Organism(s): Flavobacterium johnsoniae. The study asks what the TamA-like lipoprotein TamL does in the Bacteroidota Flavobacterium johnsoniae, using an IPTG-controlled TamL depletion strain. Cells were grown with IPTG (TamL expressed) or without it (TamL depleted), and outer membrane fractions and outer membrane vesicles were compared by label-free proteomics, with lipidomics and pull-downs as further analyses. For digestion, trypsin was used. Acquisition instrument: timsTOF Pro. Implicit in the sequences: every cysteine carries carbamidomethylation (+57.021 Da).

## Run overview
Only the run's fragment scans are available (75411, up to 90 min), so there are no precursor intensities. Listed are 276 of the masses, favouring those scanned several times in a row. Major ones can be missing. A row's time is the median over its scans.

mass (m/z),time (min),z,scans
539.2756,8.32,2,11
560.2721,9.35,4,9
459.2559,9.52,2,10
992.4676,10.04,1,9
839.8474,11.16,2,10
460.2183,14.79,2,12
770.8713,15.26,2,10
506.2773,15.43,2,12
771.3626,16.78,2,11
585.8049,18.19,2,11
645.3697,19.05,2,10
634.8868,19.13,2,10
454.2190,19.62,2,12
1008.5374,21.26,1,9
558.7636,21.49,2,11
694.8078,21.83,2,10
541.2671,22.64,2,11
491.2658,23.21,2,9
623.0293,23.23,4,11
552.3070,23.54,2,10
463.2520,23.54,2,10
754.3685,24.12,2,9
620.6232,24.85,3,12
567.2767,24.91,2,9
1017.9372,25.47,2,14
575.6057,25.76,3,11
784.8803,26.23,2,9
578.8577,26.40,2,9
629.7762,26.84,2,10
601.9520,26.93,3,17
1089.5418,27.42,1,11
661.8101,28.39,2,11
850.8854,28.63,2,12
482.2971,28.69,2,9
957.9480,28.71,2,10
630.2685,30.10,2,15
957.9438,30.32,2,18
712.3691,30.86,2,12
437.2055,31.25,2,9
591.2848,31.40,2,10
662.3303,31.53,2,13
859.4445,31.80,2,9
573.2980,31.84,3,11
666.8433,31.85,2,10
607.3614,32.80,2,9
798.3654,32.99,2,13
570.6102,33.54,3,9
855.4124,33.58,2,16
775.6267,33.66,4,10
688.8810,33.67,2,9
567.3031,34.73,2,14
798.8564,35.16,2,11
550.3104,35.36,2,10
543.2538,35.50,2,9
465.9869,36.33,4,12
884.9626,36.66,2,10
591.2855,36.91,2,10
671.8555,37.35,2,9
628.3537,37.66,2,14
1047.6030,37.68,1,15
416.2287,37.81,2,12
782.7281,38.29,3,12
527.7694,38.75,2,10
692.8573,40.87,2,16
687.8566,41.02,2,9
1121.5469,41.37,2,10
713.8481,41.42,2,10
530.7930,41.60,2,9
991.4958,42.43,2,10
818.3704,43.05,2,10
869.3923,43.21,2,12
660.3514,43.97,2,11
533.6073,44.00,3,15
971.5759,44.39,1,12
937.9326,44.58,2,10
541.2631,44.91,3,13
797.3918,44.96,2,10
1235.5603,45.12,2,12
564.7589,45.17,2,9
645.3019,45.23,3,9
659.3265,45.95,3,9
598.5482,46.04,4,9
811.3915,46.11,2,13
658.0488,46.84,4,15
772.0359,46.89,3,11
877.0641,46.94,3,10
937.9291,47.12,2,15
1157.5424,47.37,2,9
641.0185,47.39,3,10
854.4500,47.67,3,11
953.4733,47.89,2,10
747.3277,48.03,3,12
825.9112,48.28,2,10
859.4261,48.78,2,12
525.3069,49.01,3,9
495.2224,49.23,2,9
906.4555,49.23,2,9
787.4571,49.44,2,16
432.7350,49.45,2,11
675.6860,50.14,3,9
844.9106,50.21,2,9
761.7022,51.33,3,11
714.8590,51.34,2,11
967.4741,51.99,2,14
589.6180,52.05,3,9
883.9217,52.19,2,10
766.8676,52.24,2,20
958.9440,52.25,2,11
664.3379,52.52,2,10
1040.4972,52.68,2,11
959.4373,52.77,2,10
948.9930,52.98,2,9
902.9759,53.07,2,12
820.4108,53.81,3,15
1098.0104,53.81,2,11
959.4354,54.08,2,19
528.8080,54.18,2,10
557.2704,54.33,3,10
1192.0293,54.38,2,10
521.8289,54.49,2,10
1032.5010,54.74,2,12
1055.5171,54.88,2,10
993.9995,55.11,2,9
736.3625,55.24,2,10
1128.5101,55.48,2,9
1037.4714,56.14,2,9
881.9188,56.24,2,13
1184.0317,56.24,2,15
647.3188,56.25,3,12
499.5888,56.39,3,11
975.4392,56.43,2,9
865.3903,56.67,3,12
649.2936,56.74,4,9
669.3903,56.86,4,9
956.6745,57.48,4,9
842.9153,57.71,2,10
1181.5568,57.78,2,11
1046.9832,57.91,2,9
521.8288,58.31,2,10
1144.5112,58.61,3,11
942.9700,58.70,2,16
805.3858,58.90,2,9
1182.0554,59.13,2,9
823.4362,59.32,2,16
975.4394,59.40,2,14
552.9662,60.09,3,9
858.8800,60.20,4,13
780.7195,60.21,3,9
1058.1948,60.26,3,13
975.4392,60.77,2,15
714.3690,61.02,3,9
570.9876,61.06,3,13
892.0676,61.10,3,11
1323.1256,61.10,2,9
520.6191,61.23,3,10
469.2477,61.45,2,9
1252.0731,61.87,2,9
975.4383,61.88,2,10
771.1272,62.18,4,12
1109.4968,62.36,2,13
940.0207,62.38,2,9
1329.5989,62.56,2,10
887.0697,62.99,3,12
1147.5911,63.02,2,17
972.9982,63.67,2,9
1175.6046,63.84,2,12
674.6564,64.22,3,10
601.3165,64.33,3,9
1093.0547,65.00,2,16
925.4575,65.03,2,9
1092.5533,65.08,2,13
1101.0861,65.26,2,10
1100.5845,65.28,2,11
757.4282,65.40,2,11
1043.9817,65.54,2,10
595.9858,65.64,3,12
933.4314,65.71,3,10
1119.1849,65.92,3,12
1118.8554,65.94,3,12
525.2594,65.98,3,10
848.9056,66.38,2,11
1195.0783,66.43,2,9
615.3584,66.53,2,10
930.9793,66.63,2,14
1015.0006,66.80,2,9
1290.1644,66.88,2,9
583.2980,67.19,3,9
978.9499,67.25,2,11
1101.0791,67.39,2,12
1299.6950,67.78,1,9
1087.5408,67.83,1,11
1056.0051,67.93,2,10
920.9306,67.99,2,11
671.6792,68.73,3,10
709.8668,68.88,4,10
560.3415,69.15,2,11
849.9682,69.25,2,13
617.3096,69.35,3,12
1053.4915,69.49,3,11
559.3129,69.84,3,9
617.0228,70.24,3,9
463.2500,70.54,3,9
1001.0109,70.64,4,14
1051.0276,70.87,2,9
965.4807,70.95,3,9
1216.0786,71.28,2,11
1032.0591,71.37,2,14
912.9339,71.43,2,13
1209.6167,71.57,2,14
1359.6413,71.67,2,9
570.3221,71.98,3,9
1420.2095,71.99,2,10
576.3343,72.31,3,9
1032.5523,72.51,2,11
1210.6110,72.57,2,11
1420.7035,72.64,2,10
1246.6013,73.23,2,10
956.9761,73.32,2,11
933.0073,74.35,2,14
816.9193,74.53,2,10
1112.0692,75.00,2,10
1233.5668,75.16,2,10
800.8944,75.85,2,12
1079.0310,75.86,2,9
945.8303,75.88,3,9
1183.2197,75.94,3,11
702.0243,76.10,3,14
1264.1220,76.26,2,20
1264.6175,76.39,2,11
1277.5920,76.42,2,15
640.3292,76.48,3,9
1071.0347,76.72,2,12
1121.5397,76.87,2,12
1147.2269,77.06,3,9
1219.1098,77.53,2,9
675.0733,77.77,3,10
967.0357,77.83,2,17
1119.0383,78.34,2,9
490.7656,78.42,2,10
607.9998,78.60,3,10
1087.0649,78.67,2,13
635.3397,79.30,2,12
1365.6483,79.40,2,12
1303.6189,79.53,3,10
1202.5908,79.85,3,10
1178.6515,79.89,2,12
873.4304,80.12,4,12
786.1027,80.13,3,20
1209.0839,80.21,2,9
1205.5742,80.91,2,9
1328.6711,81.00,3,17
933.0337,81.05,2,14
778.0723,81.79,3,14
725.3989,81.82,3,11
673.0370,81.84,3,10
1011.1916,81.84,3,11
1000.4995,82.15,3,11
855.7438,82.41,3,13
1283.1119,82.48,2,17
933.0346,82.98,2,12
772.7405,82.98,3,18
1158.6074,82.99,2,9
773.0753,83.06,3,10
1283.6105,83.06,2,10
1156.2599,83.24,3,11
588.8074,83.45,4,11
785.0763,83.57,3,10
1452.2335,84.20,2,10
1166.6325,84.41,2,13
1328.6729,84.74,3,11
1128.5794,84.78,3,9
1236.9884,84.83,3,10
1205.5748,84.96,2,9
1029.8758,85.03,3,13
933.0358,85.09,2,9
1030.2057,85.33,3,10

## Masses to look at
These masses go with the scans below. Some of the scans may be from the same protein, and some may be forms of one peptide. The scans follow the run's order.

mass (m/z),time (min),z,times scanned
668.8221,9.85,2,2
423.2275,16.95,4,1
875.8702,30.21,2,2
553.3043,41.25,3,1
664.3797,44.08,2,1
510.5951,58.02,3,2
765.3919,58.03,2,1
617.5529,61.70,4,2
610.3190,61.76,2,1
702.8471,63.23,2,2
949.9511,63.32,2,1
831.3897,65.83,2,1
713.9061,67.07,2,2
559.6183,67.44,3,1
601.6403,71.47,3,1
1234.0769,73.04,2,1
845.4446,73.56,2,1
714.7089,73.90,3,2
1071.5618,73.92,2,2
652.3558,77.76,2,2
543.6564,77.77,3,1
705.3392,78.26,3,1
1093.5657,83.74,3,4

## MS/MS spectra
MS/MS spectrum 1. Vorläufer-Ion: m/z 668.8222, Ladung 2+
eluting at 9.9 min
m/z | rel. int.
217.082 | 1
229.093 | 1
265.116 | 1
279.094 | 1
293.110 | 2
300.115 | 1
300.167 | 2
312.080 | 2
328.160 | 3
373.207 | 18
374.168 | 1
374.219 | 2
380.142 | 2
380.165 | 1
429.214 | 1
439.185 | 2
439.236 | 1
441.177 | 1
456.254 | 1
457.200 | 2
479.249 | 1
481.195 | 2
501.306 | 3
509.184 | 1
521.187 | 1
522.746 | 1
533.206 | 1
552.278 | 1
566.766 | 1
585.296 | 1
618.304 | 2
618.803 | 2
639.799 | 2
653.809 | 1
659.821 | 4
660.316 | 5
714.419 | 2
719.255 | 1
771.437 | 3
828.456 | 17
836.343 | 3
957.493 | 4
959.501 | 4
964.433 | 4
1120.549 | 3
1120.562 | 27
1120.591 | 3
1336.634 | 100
Peak annotations: y3 +PEK 373.207, y4 +K 501.306, y6 +NV 714.419, y7 +G 771.437, y8 +G 828.456, y9 +E 957.493, y9^2 479.249, y10 +Y 1120.562, y11^2 +D 618.304, b2 +TD 217.082, b3 +Y 380.142, b4 +E 509.184, b8 836.343, b9 +K 964.433, y10-NH3^2 552.278, b7-H2O 719.255, a4 481.195, prec-H2O^2 659.821, prec-NH3^2 660.316, prec 1336.634, int GGN 229.093, int GGNV 328.160, y11^2 13C 618.803
Possible identities:
#1 TDYEGGNVKPEK [very strong]
From: TonB-dependent receptor (Fjoh_1588, A5FJJ6)

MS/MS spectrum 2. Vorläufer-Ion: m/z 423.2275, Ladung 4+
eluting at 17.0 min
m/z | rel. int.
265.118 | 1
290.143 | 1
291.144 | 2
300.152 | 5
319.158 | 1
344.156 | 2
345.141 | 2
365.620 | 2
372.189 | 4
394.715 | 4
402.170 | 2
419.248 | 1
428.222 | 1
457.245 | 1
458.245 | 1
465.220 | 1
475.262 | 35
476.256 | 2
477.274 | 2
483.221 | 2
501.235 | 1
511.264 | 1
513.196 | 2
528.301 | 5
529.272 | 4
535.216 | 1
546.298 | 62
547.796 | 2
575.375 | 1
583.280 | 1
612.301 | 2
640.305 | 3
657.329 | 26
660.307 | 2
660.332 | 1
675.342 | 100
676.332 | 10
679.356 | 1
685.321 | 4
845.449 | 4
Peak annotations: -
Possible identities: unknown

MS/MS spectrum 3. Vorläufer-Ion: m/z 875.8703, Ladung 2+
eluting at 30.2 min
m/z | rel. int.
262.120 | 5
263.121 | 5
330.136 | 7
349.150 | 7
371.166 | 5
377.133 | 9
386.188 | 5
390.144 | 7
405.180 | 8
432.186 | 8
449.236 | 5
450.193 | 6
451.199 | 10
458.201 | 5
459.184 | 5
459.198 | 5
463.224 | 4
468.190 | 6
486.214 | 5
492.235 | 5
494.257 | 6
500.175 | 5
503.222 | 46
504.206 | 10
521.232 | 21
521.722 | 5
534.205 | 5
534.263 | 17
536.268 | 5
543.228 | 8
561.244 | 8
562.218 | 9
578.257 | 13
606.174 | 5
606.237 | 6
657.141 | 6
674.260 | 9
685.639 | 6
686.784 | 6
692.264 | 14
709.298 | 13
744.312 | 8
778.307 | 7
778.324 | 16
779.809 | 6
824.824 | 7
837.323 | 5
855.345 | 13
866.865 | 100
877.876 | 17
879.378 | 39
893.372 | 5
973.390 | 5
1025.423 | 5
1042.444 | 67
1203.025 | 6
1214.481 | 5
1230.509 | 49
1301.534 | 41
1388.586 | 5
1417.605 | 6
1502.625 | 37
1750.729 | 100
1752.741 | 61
Peak annotations: y5 534.263, y7 +DE 778.324, y8 +T 879.378, y9 +Y 1042.444, y9^2 521.722, y11 +GM 1230.509, y12 +A 1301.534, y13 +S 1388.586, y14 +N 1502.625, b4 450.193, b5 +A 521.232, b6 +G 578.257, b7 +M 709.298, b9 +YT 973.390, y9-NH3 1025.423, b4-H2O 432.186, b5-H2O 503.222, b5-NH3 504.206, b7-NH3 692.264, b8-NH3 855.345, prec-H2O^2 866.865, prec 1750.729, int FN 262.120, int FNS 349.150
Possible identities:
#1 TFNSAGMYTDESGNTR [very strong]
From: TonB-dependent receptor (Fjoh_1588, A5FJJ6)

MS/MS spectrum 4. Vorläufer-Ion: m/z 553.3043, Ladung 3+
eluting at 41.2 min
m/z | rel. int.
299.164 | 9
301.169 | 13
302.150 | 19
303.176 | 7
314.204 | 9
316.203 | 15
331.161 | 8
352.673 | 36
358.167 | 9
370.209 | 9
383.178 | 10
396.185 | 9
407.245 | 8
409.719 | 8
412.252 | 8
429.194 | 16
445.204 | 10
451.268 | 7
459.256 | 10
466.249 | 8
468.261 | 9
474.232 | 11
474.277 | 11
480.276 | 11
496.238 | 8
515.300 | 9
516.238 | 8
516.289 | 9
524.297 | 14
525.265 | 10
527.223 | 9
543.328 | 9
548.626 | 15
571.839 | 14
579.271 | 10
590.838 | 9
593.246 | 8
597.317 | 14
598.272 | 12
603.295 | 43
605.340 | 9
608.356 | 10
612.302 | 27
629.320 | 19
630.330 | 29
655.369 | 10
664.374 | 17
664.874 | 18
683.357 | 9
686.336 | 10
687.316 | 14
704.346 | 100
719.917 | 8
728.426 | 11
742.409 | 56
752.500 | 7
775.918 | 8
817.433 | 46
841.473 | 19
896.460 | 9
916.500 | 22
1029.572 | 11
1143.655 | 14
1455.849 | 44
Peak annotations: y2 +QR 303.176, y3 +Y 466.249, y4 +H 603.295, y4^2 302.150, y5 +T 704.346, y5^2 352.673, y6 +I 817.433, y7 +V 916.500, y8 +I 1029.572, y8^2 515.300, y9^2 +I 571.839, y11^2 +NA 664.374, y12 +K 1455.849, y12^2 728.426, y13^3 +D 524.297, b3 +SDK 331.161, b4 +N 445.204, b5 +A 516.238, b6 +I 629.320, b7 +I 742.409, b8 +V 841.473, y5-H2O 686.336, y5-NH3 687.316, y11-H2O^2 655.369, y12-NH3^2 719.917, b6-NH3 612.302, int NAII 412.252, int VITH 451.268, y11^2 13C 664.874
Possible identities:
#1 SDKNAIIVITHYQR [very strong]
From: Iron-regulated ABC transporter ATPase subunit SufC (SAMN05444388_101761, A0A1B2TYS2)

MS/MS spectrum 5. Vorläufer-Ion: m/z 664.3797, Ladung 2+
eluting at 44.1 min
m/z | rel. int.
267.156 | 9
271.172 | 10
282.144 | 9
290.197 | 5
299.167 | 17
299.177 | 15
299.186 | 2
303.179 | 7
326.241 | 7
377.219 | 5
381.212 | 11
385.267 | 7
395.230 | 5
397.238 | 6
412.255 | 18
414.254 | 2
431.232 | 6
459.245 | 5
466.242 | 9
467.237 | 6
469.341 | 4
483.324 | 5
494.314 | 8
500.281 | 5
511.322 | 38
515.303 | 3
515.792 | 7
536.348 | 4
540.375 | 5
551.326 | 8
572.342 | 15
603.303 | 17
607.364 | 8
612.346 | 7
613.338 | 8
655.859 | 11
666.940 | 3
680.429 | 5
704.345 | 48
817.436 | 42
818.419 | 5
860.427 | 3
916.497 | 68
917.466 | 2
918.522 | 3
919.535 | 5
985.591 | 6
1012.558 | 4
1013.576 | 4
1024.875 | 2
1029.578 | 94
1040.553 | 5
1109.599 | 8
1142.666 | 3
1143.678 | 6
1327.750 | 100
Relative to scan 4, the neutral mass is about 330.15 Da lighter. The peaks in common include scan 4's y2, y3, y4, y5, y6, y7, y8 and y8^2. Moved by the same mass: scan 4's b6 to 299.167 (b3 here), b7 to 412.255 (b4 here), b8 to 511.322 (b5 here).
Peak annotations: y2 +QR 303.179, y3 +Y 466.242, y4 +H 603.303, y5 +T 704.345, y6 +I 817.436, y7 +V 916.497, y8 +I 1029.578, y8^2 515.303, y9 +I 1142.666, y10^2 +A 607.364, b3 +NAI 299.167, b4 +I 412.255, b5 +V 511.322, y8-NH3 1012.558, b3-NH3 282.144, b4-NH3 395.230, a3 271.172, prec-NH3^2 655.859, prec 1327.750, int IIV 326.241
Possible identities:
#1 NAIIVITHYQR [very strong]
From: Iron-regulated ABC transporter ATPase subunit SufC (SAMN05444388_101761, A0A1B2TYS2)

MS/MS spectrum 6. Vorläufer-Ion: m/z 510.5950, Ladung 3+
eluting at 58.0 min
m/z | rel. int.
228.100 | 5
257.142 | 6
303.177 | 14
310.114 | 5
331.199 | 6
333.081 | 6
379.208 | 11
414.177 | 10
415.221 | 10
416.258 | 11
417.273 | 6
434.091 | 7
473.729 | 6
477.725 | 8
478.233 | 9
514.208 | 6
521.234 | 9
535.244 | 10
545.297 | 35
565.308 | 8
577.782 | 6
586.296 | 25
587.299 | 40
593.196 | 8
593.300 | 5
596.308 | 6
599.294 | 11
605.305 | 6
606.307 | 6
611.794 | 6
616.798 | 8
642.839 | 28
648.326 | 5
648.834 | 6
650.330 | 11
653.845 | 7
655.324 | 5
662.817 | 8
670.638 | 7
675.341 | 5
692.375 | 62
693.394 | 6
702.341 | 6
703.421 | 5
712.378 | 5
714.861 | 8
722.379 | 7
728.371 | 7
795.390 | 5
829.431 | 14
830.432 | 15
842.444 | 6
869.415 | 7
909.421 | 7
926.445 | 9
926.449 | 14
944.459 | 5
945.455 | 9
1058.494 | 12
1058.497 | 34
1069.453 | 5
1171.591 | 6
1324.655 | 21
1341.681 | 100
Peak annotations: y3 +AGR 303.177, y4 +L 416.258, y5 +E 545.297, y6 +F 692.375, y7 +H 829.431, y7^2 415.221, y8 +D 944.459, y9 +N 1058.497, y10 +L 1171.591, y10^2 586.296, y11^2 +L 642.839, y12 +G 1341.681, y6-NH3 675.341, y8-H2O 926.449, y9-NH3^2 521.234, y10-NH3^2 577.782, y12-NH3 1324.655, b3-H2O 228.100, b11-H2O^2 605.305, int HFE 414.177, int NDHF 514.208, y7 13C 830.432
Possible identities:
#1 STGLLNDHFELAGR [very strong]
From: TonB-dependent receptor (Fjoh_1588, A5FJJ6)

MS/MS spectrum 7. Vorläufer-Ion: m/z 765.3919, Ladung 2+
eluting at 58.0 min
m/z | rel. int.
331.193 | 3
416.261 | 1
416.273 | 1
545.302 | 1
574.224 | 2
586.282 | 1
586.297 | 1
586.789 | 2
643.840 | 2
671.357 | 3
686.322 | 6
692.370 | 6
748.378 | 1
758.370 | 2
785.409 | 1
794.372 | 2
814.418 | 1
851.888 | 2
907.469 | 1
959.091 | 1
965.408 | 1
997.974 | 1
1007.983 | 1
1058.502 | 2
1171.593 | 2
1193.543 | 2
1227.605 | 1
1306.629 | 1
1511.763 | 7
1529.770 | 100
Same neutral mass as scan 6, in a different charge state and at about the same time. The peaks in common include scan 6's y4, y5, y6, y9, y10 and y10^2.
Peak annotations: y4 416.261, y5 +E 545.302, y6 +F 692.370, y9 +NDH 1058.502, y10 +L 1171.593, y10^2 586.297, y12^2 +GL 671.357, b11 1227.605, prec 1529.770
Possible identities:
#1 STGLLNDHFELAGR [strong]
From: TonB-dependent receptor (Fjoh_1588, A5FJJ6)

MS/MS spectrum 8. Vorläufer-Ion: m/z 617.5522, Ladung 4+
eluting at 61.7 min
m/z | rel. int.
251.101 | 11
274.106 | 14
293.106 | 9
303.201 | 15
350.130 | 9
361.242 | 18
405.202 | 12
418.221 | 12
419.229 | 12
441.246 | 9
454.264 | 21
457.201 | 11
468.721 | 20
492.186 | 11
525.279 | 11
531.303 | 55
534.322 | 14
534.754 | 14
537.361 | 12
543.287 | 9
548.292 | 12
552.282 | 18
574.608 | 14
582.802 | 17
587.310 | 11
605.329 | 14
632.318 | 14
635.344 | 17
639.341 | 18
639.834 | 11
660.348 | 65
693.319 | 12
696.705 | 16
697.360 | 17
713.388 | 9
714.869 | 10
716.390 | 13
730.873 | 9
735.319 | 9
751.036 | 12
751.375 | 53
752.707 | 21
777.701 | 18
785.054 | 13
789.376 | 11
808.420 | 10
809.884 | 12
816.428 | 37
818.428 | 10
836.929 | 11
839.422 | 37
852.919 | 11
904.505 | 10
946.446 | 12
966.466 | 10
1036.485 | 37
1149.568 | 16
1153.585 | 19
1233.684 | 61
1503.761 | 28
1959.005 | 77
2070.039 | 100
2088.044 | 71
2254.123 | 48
Compared with scan 1, the neutral mass is about 1130.55 Da heavier. Moved by the same mass: scan 1's y3 to 1503.761 (y12 here), y8 to 1959.005 (y17 here), y9 to 2088.044 (y18 here).
Peak annotations: y3 +GWR 418.221, y4 +L 531.303, y5 +E 660.348, y8 +NDF 1036.485, y9 +L 1149.568, y10^2 +K 639.341, y12 +PE 1503.761, y13^2 +K 816.428, y17 1959.005, y18 +E 2088.044, y19^3 +Y 751.036, y20^3 +D 789.376, y18-H2O 2070.039, int VKPE 454.264
Possible identities:
#1 TDYEGGNVKPEKLNDFELGWR [very strong]
From: TonB-dependent receptor (Fjoh_1588, A5FJJ6)

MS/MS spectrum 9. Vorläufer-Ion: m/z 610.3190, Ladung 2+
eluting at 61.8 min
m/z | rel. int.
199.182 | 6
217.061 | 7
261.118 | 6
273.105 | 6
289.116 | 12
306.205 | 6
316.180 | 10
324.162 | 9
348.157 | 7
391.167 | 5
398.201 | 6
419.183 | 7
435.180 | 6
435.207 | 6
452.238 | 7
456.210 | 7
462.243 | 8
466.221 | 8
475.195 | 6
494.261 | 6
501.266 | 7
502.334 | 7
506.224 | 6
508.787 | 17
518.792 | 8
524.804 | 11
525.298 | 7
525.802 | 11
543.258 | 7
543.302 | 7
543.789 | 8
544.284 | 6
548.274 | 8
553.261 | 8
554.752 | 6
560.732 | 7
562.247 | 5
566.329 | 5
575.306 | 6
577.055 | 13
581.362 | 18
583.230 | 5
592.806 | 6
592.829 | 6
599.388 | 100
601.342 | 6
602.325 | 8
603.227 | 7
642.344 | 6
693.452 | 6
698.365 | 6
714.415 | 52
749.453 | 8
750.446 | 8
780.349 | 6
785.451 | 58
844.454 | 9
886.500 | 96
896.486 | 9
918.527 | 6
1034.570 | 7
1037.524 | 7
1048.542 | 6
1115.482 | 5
Peak annotations: y4 502.334, y5 +P 599.388, y6 +D 714.415, y7 +A 785.451, y8 +T 886.500, b5 506.224
Possible identities:
#1 DAFTADPTLLR [very strong]
From: TPR repeat-containing protein (Fjoh_0488, A5FMN9)

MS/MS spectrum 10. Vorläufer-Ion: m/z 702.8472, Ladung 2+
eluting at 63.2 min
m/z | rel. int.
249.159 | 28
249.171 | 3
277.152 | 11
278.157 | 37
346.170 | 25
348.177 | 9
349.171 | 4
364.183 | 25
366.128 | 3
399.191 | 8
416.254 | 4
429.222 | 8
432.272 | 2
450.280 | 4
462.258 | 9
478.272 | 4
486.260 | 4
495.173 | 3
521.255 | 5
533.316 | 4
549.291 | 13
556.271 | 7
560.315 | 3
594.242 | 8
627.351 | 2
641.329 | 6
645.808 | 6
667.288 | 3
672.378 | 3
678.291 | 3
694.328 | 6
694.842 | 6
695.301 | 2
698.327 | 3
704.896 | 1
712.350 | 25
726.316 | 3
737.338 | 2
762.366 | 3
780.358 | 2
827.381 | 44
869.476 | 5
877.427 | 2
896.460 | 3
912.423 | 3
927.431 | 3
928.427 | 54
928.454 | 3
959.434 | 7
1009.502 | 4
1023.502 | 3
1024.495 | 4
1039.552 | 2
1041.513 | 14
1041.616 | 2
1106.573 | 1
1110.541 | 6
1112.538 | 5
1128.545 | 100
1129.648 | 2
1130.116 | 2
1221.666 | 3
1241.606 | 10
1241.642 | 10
Peak annotations: y3 +DSK 349.171, y4 +L 462.258, y5 +S 549.291, y6 +Y 712.350, y7 +D 827.381, y8 +T 928.427, y9 +L 1041.513, y9^2 521.255, y10 +S 1128.545, y11 +L 1241.642, b2 +YL 277.152, b3 +S 364.183, y9-H2O 1023.502, y9-NH3 1024.495, y10-H2O 1110.541, y10-NH3^2 556.271, b3-H2O 346.170, b5-H2O 560.315, a2 249.159, prec-NH3^2 694.328, int DYS 366.128
Possible identities:
#1 YLSLTDYSLDSK [very strong]
From: TPR repeat-containing protein (Fjoh_0488, A5FMN9)

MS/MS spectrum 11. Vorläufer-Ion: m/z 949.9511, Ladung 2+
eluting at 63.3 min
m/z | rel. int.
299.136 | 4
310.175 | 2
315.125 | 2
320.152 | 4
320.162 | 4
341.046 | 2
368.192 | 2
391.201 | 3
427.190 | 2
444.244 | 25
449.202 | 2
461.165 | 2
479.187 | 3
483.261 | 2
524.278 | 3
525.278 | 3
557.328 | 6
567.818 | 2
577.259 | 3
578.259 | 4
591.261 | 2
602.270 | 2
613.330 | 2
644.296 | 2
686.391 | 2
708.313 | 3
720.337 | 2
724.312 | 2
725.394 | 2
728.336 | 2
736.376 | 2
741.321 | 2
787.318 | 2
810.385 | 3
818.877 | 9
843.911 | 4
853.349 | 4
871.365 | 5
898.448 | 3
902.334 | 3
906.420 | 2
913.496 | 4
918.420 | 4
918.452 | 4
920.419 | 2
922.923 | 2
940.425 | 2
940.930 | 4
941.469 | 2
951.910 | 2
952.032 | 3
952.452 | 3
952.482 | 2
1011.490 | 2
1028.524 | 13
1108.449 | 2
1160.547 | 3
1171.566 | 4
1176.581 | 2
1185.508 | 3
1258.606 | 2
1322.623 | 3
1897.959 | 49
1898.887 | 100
Peak annotations: y4 444.244, y5 +L 557.328, y8 +NIE 913.496, y9 +N[Deamidated] 1028.524, y11 +YM 1322.623, y14^2 +GEQ 818.877, b3 +YVG 320.162, b4 +E 449.202, b5 +Q 577.259, b7 +YM 871.365, y9-NH3 1011.490, b7-H2O 853.349, prec-H2O^2 940.930, prec 1898.887
Possible identities:
#1 YVGEQYMN[Deamidated]NIELPEAK [very strong]
From: TonB-dependent receptor (Fjoh_1588, A5FJJ6)

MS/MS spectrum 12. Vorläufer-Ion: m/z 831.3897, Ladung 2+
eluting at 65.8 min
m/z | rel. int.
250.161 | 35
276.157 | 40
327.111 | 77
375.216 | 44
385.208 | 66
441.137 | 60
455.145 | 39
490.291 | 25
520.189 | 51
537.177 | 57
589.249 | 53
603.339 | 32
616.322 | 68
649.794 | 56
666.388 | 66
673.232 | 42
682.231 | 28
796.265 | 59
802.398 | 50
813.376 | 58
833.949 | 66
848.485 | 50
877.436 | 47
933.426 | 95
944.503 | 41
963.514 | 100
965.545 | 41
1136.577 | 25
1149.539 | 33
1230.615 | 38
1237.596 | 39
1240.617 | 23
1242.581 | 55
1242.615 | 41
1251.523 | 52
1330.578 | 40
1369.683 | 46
Peak annotations: y2 +EK 276.157, y3 +V 375.216, y7 848.485, y10 +DYN 1240.617, y11 +E 1369.683, b4 537.177, y8-H2O 944.503, b5-H2O 682.231, b6-H2O 796.265
Possible identities:
#1 EYEDYNFVQVVEK [very strong]
From: GDP-Fuc: alpha-L-fucosyltransferase-like protein Glycosyltransferase family 11 (Fjoh_0313, A5FN64)

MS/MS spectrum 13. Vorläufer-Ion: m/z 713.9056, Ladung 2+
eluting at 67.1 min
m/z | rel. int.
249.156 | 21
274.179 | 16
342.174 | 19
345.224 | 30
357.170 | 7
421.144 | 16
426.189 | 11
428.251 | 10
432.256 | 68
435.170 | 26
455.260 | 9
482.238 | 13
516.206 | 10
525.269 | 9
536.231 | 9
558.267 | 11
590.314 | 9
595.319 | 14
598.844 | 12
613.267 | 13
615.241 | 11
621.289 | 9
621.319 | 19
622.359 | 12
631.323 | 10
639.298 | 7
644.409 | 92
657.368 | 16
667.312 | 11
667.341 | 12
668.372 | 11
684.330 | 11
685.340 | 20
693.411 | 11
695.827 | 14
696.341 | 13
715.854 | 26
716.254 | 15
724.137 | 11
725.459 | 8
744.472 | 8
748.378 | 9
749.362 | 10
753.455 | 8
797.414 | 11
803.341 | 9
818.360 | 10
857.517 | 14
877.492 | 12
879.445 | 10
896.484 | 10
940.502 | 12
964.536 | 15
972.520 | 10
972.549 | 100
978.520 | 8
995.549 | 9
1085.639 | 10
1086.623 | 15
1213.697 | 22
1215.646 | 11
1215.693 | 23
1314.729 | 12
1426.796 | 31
Peak annotations: y3 +AVR 345.224, y4 +S 432.256, y6 +LV 644.409, y8 +NV 857.517, y9 +D 972.549, y10 +L 1085.639, y11 +Q 1213.697, b3 +VNQ 342.174, b4 +L 455.260, b6 +DN 684.330, b8 +VL 896.484, b9 +V 995.549, y7-H2O 725.459, b9-NH3 978.520, prec 1426.796
Possible identities:
#1 VNQLDNVLVSAVR [very strong]
From: TonB-dependent receptor (Fjoh_1588, A5FJJ6)

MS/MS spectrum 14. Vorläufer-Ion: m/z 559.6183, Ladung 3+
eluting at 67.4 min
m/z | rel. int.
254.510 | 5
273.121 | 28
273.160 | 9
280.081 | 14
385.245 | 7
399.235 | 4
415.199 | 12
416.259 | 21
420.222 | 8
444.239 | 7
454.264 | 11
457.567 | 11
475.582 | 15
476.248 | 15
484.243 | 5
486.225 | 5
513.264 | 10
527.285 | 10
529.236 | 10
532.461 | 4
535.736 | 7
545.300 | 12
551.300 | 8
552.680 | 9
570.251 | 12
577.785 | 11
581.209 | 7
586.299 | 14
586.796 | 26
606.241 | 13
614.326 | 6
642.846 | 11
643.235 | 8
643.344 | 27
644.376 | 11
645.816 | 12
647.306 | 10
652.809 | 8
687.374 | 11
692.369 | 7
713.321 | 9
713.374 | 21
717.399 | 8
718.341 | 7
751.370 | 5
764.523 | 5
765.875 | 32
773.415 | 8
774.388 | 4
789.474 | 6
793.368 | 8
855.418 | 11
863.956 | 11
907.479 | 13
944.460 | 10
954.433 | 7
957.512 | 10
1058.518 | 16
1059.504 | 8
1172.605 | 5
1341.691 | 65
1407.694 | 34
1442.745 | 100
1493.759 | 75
Compared with scan 7, the neutral mass is about 147.06 Da heavier. The peaks in common include that scan's y4, y5, y6, y9 and y10^2.
Peak annotations: y4 416.259, y5 +E 545.300, y5^2 273.160, y6 +F 692.369, y8 +DH 944.460, y9 +N 1058.518, y10^2 +L 586.299, y11^2 +L 642.846, y12 +G 1341.691, y13 +T 1442.745, y4-NH3 399.235, y5-H2O 527.285, y10-NH3^2 577.785, b9-H2O^2 484.243, int TGLL 385.245
Possible identities:
#1 FSTGLLNDHFELAGR [very strong]
From: TonB-dependent receptor (Fjoh_1588, A5FJJ6)

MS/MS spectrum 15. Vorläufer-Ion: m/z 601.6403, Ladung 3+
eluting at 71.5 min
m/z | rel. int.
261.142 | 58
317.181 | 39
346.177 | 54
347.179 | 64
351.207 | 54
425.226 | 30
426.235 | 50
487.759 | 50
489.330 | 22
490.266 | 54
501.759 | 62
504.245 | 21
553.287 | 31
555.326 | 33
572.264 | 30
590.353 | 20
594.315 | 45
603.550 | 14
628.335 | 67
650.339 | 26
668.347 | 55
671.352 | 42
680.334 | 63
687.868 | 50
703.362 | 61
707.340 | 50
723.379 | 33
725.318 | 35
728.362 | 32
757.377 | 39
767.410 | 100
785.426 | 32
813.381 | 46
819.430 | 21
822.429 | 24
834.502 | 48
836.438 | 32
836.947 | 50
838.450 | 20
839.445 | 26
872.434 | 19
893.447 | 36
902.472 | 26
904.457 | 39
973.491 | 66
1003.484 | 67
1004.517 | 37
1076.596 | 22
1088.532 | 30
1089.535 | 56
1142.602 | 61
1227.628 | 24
Peak annotations: -
Possible identities: no reliable match

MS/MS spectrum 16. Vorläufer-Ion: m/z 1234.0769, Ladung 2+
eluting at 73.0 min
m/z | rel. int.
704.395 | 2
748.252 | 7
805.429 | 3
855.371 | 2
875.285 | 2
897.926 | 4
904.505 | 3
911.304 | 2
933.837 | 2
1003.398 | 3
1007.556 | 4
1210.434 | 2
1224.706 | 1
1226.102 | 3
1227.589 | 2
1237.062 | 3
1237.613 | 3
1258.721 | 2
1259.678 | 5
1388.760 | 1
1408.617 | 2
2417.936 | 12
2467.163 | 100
Peak annotations: y6 704.395, y7 +T 805.429, y8 +V 904.505, y12 1258.721, b7 748.252, b8 +Y 911.304, prec 2467.163
Possible identities:
#1 EDADMADYGLQPVGTVTTTDLVR [strong]
From: TonB-dependent receptor (Fjoh_1588, A5FJJ6)

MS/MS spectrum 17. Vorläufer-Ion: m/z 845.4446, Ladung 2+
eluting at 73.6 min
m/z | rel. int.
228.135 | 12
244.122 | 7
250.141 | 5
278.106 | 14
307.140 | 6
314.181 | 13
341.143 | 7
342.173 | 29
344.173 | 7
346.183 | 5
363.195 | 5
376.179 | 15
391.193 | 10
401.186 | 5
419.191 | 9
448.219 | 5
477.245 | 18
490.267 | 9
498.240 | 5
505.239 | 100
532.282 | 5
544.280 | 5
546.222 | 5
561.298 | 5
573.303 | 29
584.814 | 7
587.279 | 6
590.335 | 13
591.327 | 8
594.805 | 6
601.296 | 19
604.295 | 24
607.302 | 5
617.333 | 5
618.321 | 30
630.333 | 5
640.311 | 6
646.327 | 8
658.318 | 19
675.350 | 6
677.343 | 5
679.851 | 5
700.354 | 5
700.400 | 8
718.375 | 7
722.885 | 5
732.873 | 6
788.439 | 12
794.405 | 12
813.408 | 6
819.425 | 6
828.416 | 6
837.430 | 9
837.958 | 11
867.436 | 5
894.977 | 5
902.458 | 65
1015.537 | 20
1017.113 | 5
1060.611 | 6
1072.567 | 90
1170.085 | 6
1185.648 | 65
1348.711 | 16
Peak annotations: y3 +DNK 376.179, y5 +DL 604.295, y8 +GQL 902.458, y9 +L 1015.537, y10 +G 1072.567, y11 +I 1185.648, y12 +Y 1348.711, b2 +NL 228.135, b3 +N 342.173, b4 +Y 505.239, b5 +I 618.321, b6 +G 675.350, b7 +L 788.439, y6-NH3 700.354, y11-NH3^2 584.814, y13-H2O^2 722.885, b5-NH3 601.296, b6-NH3 658.318, b8-NH3 828.416, a3 314.181, a4 477.245, int NYIG 448.219
Possible identities:
#1 NLNYIGLGQLDLDNK [very strong]
From: TPR repeat-containing protein (Fjoh_0488, A5FMN9)

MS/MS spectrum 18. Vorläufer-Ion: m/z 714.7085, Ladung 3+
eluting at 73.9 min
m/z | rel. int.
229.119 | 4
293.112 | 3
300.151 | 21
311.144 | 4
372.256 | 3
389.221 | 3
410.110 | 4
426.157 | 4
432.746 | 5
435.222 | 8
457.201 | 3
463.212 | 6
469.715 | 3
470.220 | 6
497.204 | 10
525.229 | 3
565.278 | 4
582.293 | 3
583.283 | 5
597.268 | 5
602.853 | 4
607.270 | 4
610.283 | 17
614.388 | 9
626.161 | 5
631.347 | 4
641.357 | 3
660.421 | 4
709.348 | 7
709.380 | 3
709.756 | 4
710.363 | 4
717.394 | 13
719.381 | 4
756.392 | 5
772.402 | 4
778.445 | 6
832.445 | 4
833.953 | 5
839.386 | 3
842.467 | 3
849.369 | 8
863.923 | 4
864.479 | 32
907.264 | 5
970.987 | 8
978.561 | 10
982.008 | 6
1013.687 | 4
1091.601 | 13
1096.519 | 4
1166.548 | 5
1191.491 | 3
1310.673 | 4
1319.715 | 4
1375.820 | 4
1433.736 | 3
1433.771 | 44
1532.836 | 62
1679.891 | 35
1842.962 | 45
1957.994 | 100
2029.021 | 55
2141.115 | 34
Peak annotations: y3 +KPK 372.256, y5 +EI 614.388, y6^2 +Y 389.221, y7 +S 864.479, y7^2 432.746, y9 +NI 1091.601, y10^2 +L 602.853, y11 +D 1319.715, y12 +N 1433.771, y12^2 717.394, y13 +V 1532.836, y14 +F 1679.891, y15 +Y 1842.962, y16 +D 1957.994, y17 +A 2029.021, b3 +LAD 300.151, b4 +Y 463.212, b5 +F 610.283, b6 +V 709.348, y16-NH3^2 970.987, a4 435.222, a5 582.293, int DL 229.119, int YE 293.112, int NDLN 457.201, int ADYF 497.204, int DYFV 525.229
Possible identities:
#1 LADYFVNDLNISYEIKPK [very strong]
From: TonB-dependent receptor (Fjoh_1588, A5FJJ6)

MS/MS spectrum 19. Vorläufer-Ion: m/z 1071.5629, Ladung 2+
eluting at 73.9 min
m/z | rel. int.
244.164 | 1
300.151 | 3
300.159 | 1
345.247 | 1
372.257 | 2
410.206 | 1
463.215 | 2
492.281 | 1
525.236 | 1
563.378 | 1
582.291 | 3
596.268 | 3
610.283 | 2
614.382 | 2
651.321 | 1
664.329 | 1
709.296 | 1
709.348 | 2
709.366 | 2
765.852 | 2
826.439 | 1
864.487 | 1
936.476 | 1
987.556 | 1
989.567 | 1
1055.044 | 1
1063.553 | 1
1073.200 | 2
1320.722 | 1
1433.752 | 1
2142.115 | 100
The same neutral mass as scan 18, at another charge and at about the same time. The peaks in common include scan 18's b3, b4, b5, b6, y3, y5 and y12.
Peak annotations: y2 +PK 244.164, y3 +K 372.257, y5 +EI 614.382, y12 1433.752, b3 +LAD 300.151, b4 +Y 463.215, b5 +F 610.283, b6 +V 709.348, a5 582.291
Possible identities:
#1 LADYFVNDLNISYEIKPK [strong]
From: TonB-dependent receptor (Fjoh_1588, A5FJJ6)

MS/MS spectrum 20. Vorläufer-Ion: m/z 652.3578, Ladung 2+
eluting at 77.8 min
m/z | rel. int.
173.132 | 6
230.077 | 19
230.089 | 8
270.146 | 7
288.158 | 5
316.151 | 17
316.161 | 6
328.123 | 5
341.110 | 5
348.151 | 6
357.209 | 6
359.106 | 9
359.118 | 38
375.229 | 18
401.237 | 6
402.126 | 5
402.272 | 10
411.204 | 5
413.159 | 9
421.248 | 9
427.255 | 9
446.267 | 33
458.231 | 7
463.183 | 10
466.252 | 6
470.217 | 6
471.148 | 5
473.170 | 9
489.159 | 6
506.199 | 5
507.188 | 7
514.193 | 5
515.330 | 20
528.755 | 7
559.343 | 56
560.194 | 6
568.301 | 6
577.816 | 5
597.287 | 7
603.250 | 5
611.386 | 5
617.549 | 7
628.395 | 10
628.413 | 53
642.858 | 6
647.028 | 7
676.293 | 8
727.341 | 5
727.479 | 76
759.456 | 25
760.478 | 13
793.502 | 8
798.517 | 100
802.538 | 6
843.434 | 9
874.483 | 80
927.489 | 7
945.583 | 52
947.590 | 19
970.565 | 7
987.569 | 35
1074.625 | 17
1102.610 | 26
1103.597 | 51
Peak annotations: y4 515.330, y5 +L 628.413, y6 +V 727.479, y7 +A 798.517, y8 +F 945.583, y9 +E 1074.625, b2 +ND 230.077, b3 +E 359.118, b6 +FAV 676.293, y5-NH3 611.386, b3-H2O 341.110, b4-NH3 489.159, b5-NH3 560.194, int DEFA 463.183
Possible identities:
#1 NDEFAVLNLIR [very strong]
From: Alpha-glycosyltransferase-like protein Glycosyltransferase family 4 (Fjoh_0338, A5FN53)
Probably co-isolated: SLDLDSIIAEVK, charge 2, m/z 651.86; its peaks: b3 316.151, y5 559.343, y7 759.456, y8 874.483, y9 987.569

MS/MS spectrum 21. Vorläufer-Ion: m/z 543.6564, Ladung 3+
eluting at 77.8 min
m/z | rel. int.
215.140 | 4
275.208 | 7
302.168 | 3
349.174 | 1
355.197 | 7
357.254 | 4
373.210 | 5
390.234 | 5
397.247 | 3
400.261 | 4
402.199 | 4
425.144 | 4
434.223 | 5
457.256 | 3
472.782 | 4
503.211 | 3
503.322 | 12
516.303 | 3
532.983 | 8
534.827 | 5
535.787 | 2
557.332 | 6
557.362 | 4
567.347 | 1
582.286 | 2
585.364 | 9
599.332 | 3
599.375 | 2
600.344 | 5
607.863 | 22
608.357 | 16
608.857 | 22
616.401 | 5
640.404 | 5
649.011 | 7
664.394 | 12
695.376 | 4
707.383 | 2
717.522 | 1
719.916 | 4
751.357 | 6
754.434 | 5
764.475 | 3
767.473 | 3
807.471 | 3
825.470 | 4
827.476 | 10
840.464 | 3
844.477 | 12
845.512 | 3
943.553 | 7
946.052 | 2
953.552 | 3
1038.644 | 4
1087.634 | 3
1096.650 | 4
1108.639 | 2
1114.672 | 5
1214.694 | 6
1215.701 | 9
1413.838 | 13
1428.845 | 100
Peak annotations: y2 +KK 275.208, y3 +D 390.234, y4 +L 503.322, y5 +I 616.401, y7 +NN 844.477, y8 +V 943.553, y10^2 +GL 557.332, y11 +T 1214.694, y11^2 607.863, y12^2 +I 664.394, y13 +T 1428.845, b3 +SIT 302.168, b5 +IT 516.303, y3-NH3 373.210, y5-NH3 599.375, y7-NH3 827.476, y9-H2O 1038.644, y10-NH3 1096.650, b4-H2O 397.247, b8-H2O 767.473, b11-H2O 1108.639, int IT 215.140
Possible identities:
#1 SITITGLVNNILDKK [very strong]
From: TonB-dependent receptor (Fjoh_1588, A5FJJ6)

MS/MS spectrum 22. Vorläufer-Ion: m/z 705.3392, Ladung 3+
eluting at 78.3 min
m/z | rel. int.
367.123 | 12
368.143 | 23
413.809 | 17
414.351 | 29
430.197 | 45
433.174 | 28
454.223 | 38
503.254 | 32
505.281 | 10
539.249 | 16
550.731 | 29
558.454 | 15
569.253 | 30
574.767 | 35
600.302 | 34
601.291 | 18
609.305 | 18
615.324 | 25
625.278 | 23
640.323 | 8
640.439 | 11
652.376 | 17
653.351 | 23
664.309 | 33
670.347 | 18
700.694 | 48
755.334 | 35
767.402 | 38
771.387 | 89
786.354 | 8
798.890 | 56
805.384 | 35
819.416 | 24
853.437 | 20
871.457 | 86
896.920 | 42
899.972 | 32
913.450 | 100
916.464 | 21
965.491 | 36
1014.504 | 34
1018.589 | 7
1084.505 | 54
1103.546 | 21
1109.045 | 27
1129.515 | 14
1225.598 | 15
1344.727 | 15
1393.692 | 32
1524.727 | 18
Peak annotations: y4 505.281, y7 +FNF 913.450, y8 +T 1014.504, y9 +D 1129.515, b9 871.457, y14-NH3^2 798.890, b9-H2O 853.437
Possible identities:
#1 ANSVETGLVNDTFNFFNPK [strong]
From: TonB-dependent receptor (Fjoh_1588, A5FJJ6)

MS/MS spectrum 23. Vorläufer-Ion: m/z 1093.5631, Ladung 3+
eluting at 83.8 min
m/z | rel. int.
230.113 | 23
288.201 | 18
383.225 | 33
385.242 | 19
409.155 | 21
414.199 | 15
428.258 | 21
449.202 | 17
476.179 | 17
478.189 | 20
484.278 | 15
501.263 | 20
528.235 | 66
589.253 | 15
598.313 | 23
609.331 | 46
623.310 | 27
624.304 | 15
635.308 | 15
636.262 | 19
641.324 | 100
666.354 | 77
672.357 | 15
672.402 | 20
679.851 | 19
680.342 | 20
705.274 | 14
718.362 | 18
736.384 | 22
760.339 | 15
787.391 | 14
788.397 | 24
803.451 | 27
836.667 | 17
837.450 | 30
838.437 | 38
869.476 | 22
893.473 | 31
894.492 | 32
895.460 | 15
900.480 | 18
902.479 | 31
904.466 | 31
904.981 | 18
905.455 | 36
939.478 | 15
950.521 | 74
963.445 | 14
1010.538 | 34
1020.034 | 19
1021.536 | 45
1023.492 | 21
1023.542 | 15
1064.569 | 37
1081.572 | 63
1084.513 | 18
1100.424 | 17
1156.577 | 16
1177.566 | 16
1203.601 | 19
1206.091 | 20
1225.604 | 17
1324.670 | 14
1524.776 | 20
Peak annotations: y2 +IR 288.201, y5 +YTG 609.331, y6 +G 666.354, y9 +GGI 893.473, y11 +AG 1021.536, y14 +TSD 1324.670, y16 +VT 1524.776, y19^2 +PSV 904.466, b5 528.235, b6 +I 641.324, b8 +PV 837.450, b9 +L 950.521, b10 +M 1081.572, y4-H2O 428.258, y19-H2O^2 895.460, y23-NH3^2 1156.577, b6-H2O 623.310, b6-NH3 624.304, int PSVV 383.225, int MNY 409.155, int LGQD 414.199
Possible identities:
#1 NLGQDIPVLMNYLPSVVTTSDAGGGIGYTGIR [strong]
From: TonB-dependent receptor (Fjoh_1588, A5FJJ6)

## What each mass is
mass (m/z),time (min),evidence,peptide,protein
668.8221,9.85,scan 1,TDYEGGNVKPEK,TonB-dependent receptor (A5FJJ6)
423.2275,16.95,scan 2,unassigned,-
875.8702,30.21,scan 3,TFNSAGMYTDESGNTR,TonB-dependent receptor (A5FJJ6)
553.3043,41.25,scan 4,SDKNAIIVITHYQR,Iron-regulated ABC transporter ATPase subunit SufC (A0A1B2TYS2)
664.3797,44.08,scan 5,NAIIVITHYQR,Iron-regulated ABC transporter ATPase subunit SufC (A0A1B2TYS2)
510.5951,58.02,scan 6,STGLLNDHFELAGR,TonB-dependent receptor (A5FJJ6)
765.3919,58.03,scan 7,STGLLNDHFELAGR,TonB-dependent receptor (A5FJJ6)
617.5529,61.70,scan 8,TDYEGGNVKPEKLNDFELGWR,TonB-dependent receptor (A5FJJ6)
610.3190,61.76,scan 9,DAFTADPTLLR,TPR repeat-containing protein (A5FMN9)
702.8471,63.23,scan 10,YLSLTDYSLDSK,TPR repeat-containing protein (A5FMN9)
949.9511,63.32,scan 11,YVGEQYMN[Deamidated]NIELPEAK,TonB-dependent receptor (A5FJJ6)
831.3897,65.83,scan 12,EYEDYNFVQVVEK,GDP-Fuc: alpha-L-fucosyltransferase-like protein Glycosyltransferase family 11 (A5FN64)
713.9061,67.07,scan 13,VNQLDNVLVSAVR,TonB-dependent receptor (A5FJJ6)
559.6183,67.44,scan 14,FSTGLLNDHFELAGR,TonB-dependent receptor (A5FJJ6)
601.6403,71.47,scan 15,unassigned,-
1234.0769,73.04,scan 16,EDADMADYGLQPVGTVTTTDLVR,TonB-dependent receptor (A5FJJ6)
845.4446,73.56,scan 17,NLNYIGLGQLDLDNK,TPR repeat-containing protein (A5FMN9)
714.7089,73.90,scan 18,LADYFVNDLNISYEIKPK,TonB-dependent receptor (A5FJJ6)
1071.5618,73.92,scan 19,LADYFVNDLNISYEIKPK,TonB-dependent receptor (A5FJJ6)
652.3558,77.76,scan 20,NDEFAVLNLIR,Alpha-glycosyltransferase-like protein Glycosyltransferase family 4 (A5FN53)
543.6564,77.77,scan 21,SITITGLVNNILDKK,TonB-dependent receptor (A5FJJ6)
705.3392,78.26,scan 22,ANSVETGLVNDTFNFFNPK,TonB-dependent receptor (A5FJJ6)
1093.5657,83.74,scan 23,NLGQDIPVLMNYLPSVVTTSDAGGGIGYTGIR,TonB-dependent receptor (A5FJJ6)

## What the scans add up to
- Scans 1, 3, 6, 7, 8, 11, 13, 14, 16, 18, 19, 21, 22 and 23: 12 peptides of TonB-dependent receptor (Fjoh_1588, A5FJJ6). These scans cover residues 46-58, 79-110, 202-216, 277-292, 338-360, 455-473, 500-520, 634-667 and 672-686 of its 716 residues.
- Scans 4 and 5: 2 peptides of Iron-regulated ABC transporter ATPase subunit SufC (SAMN05444388_101761, A0A1B2TYS2). These scans cover residues 193-206 of its 248 residues.
- Scans 9, 10 and 17: 3 peptides of TPR repeat-containing protein (Fjoh_0488, A5FMN9). These scans cover residues 87-101, 183-193 and 261-272 of its 556 residues.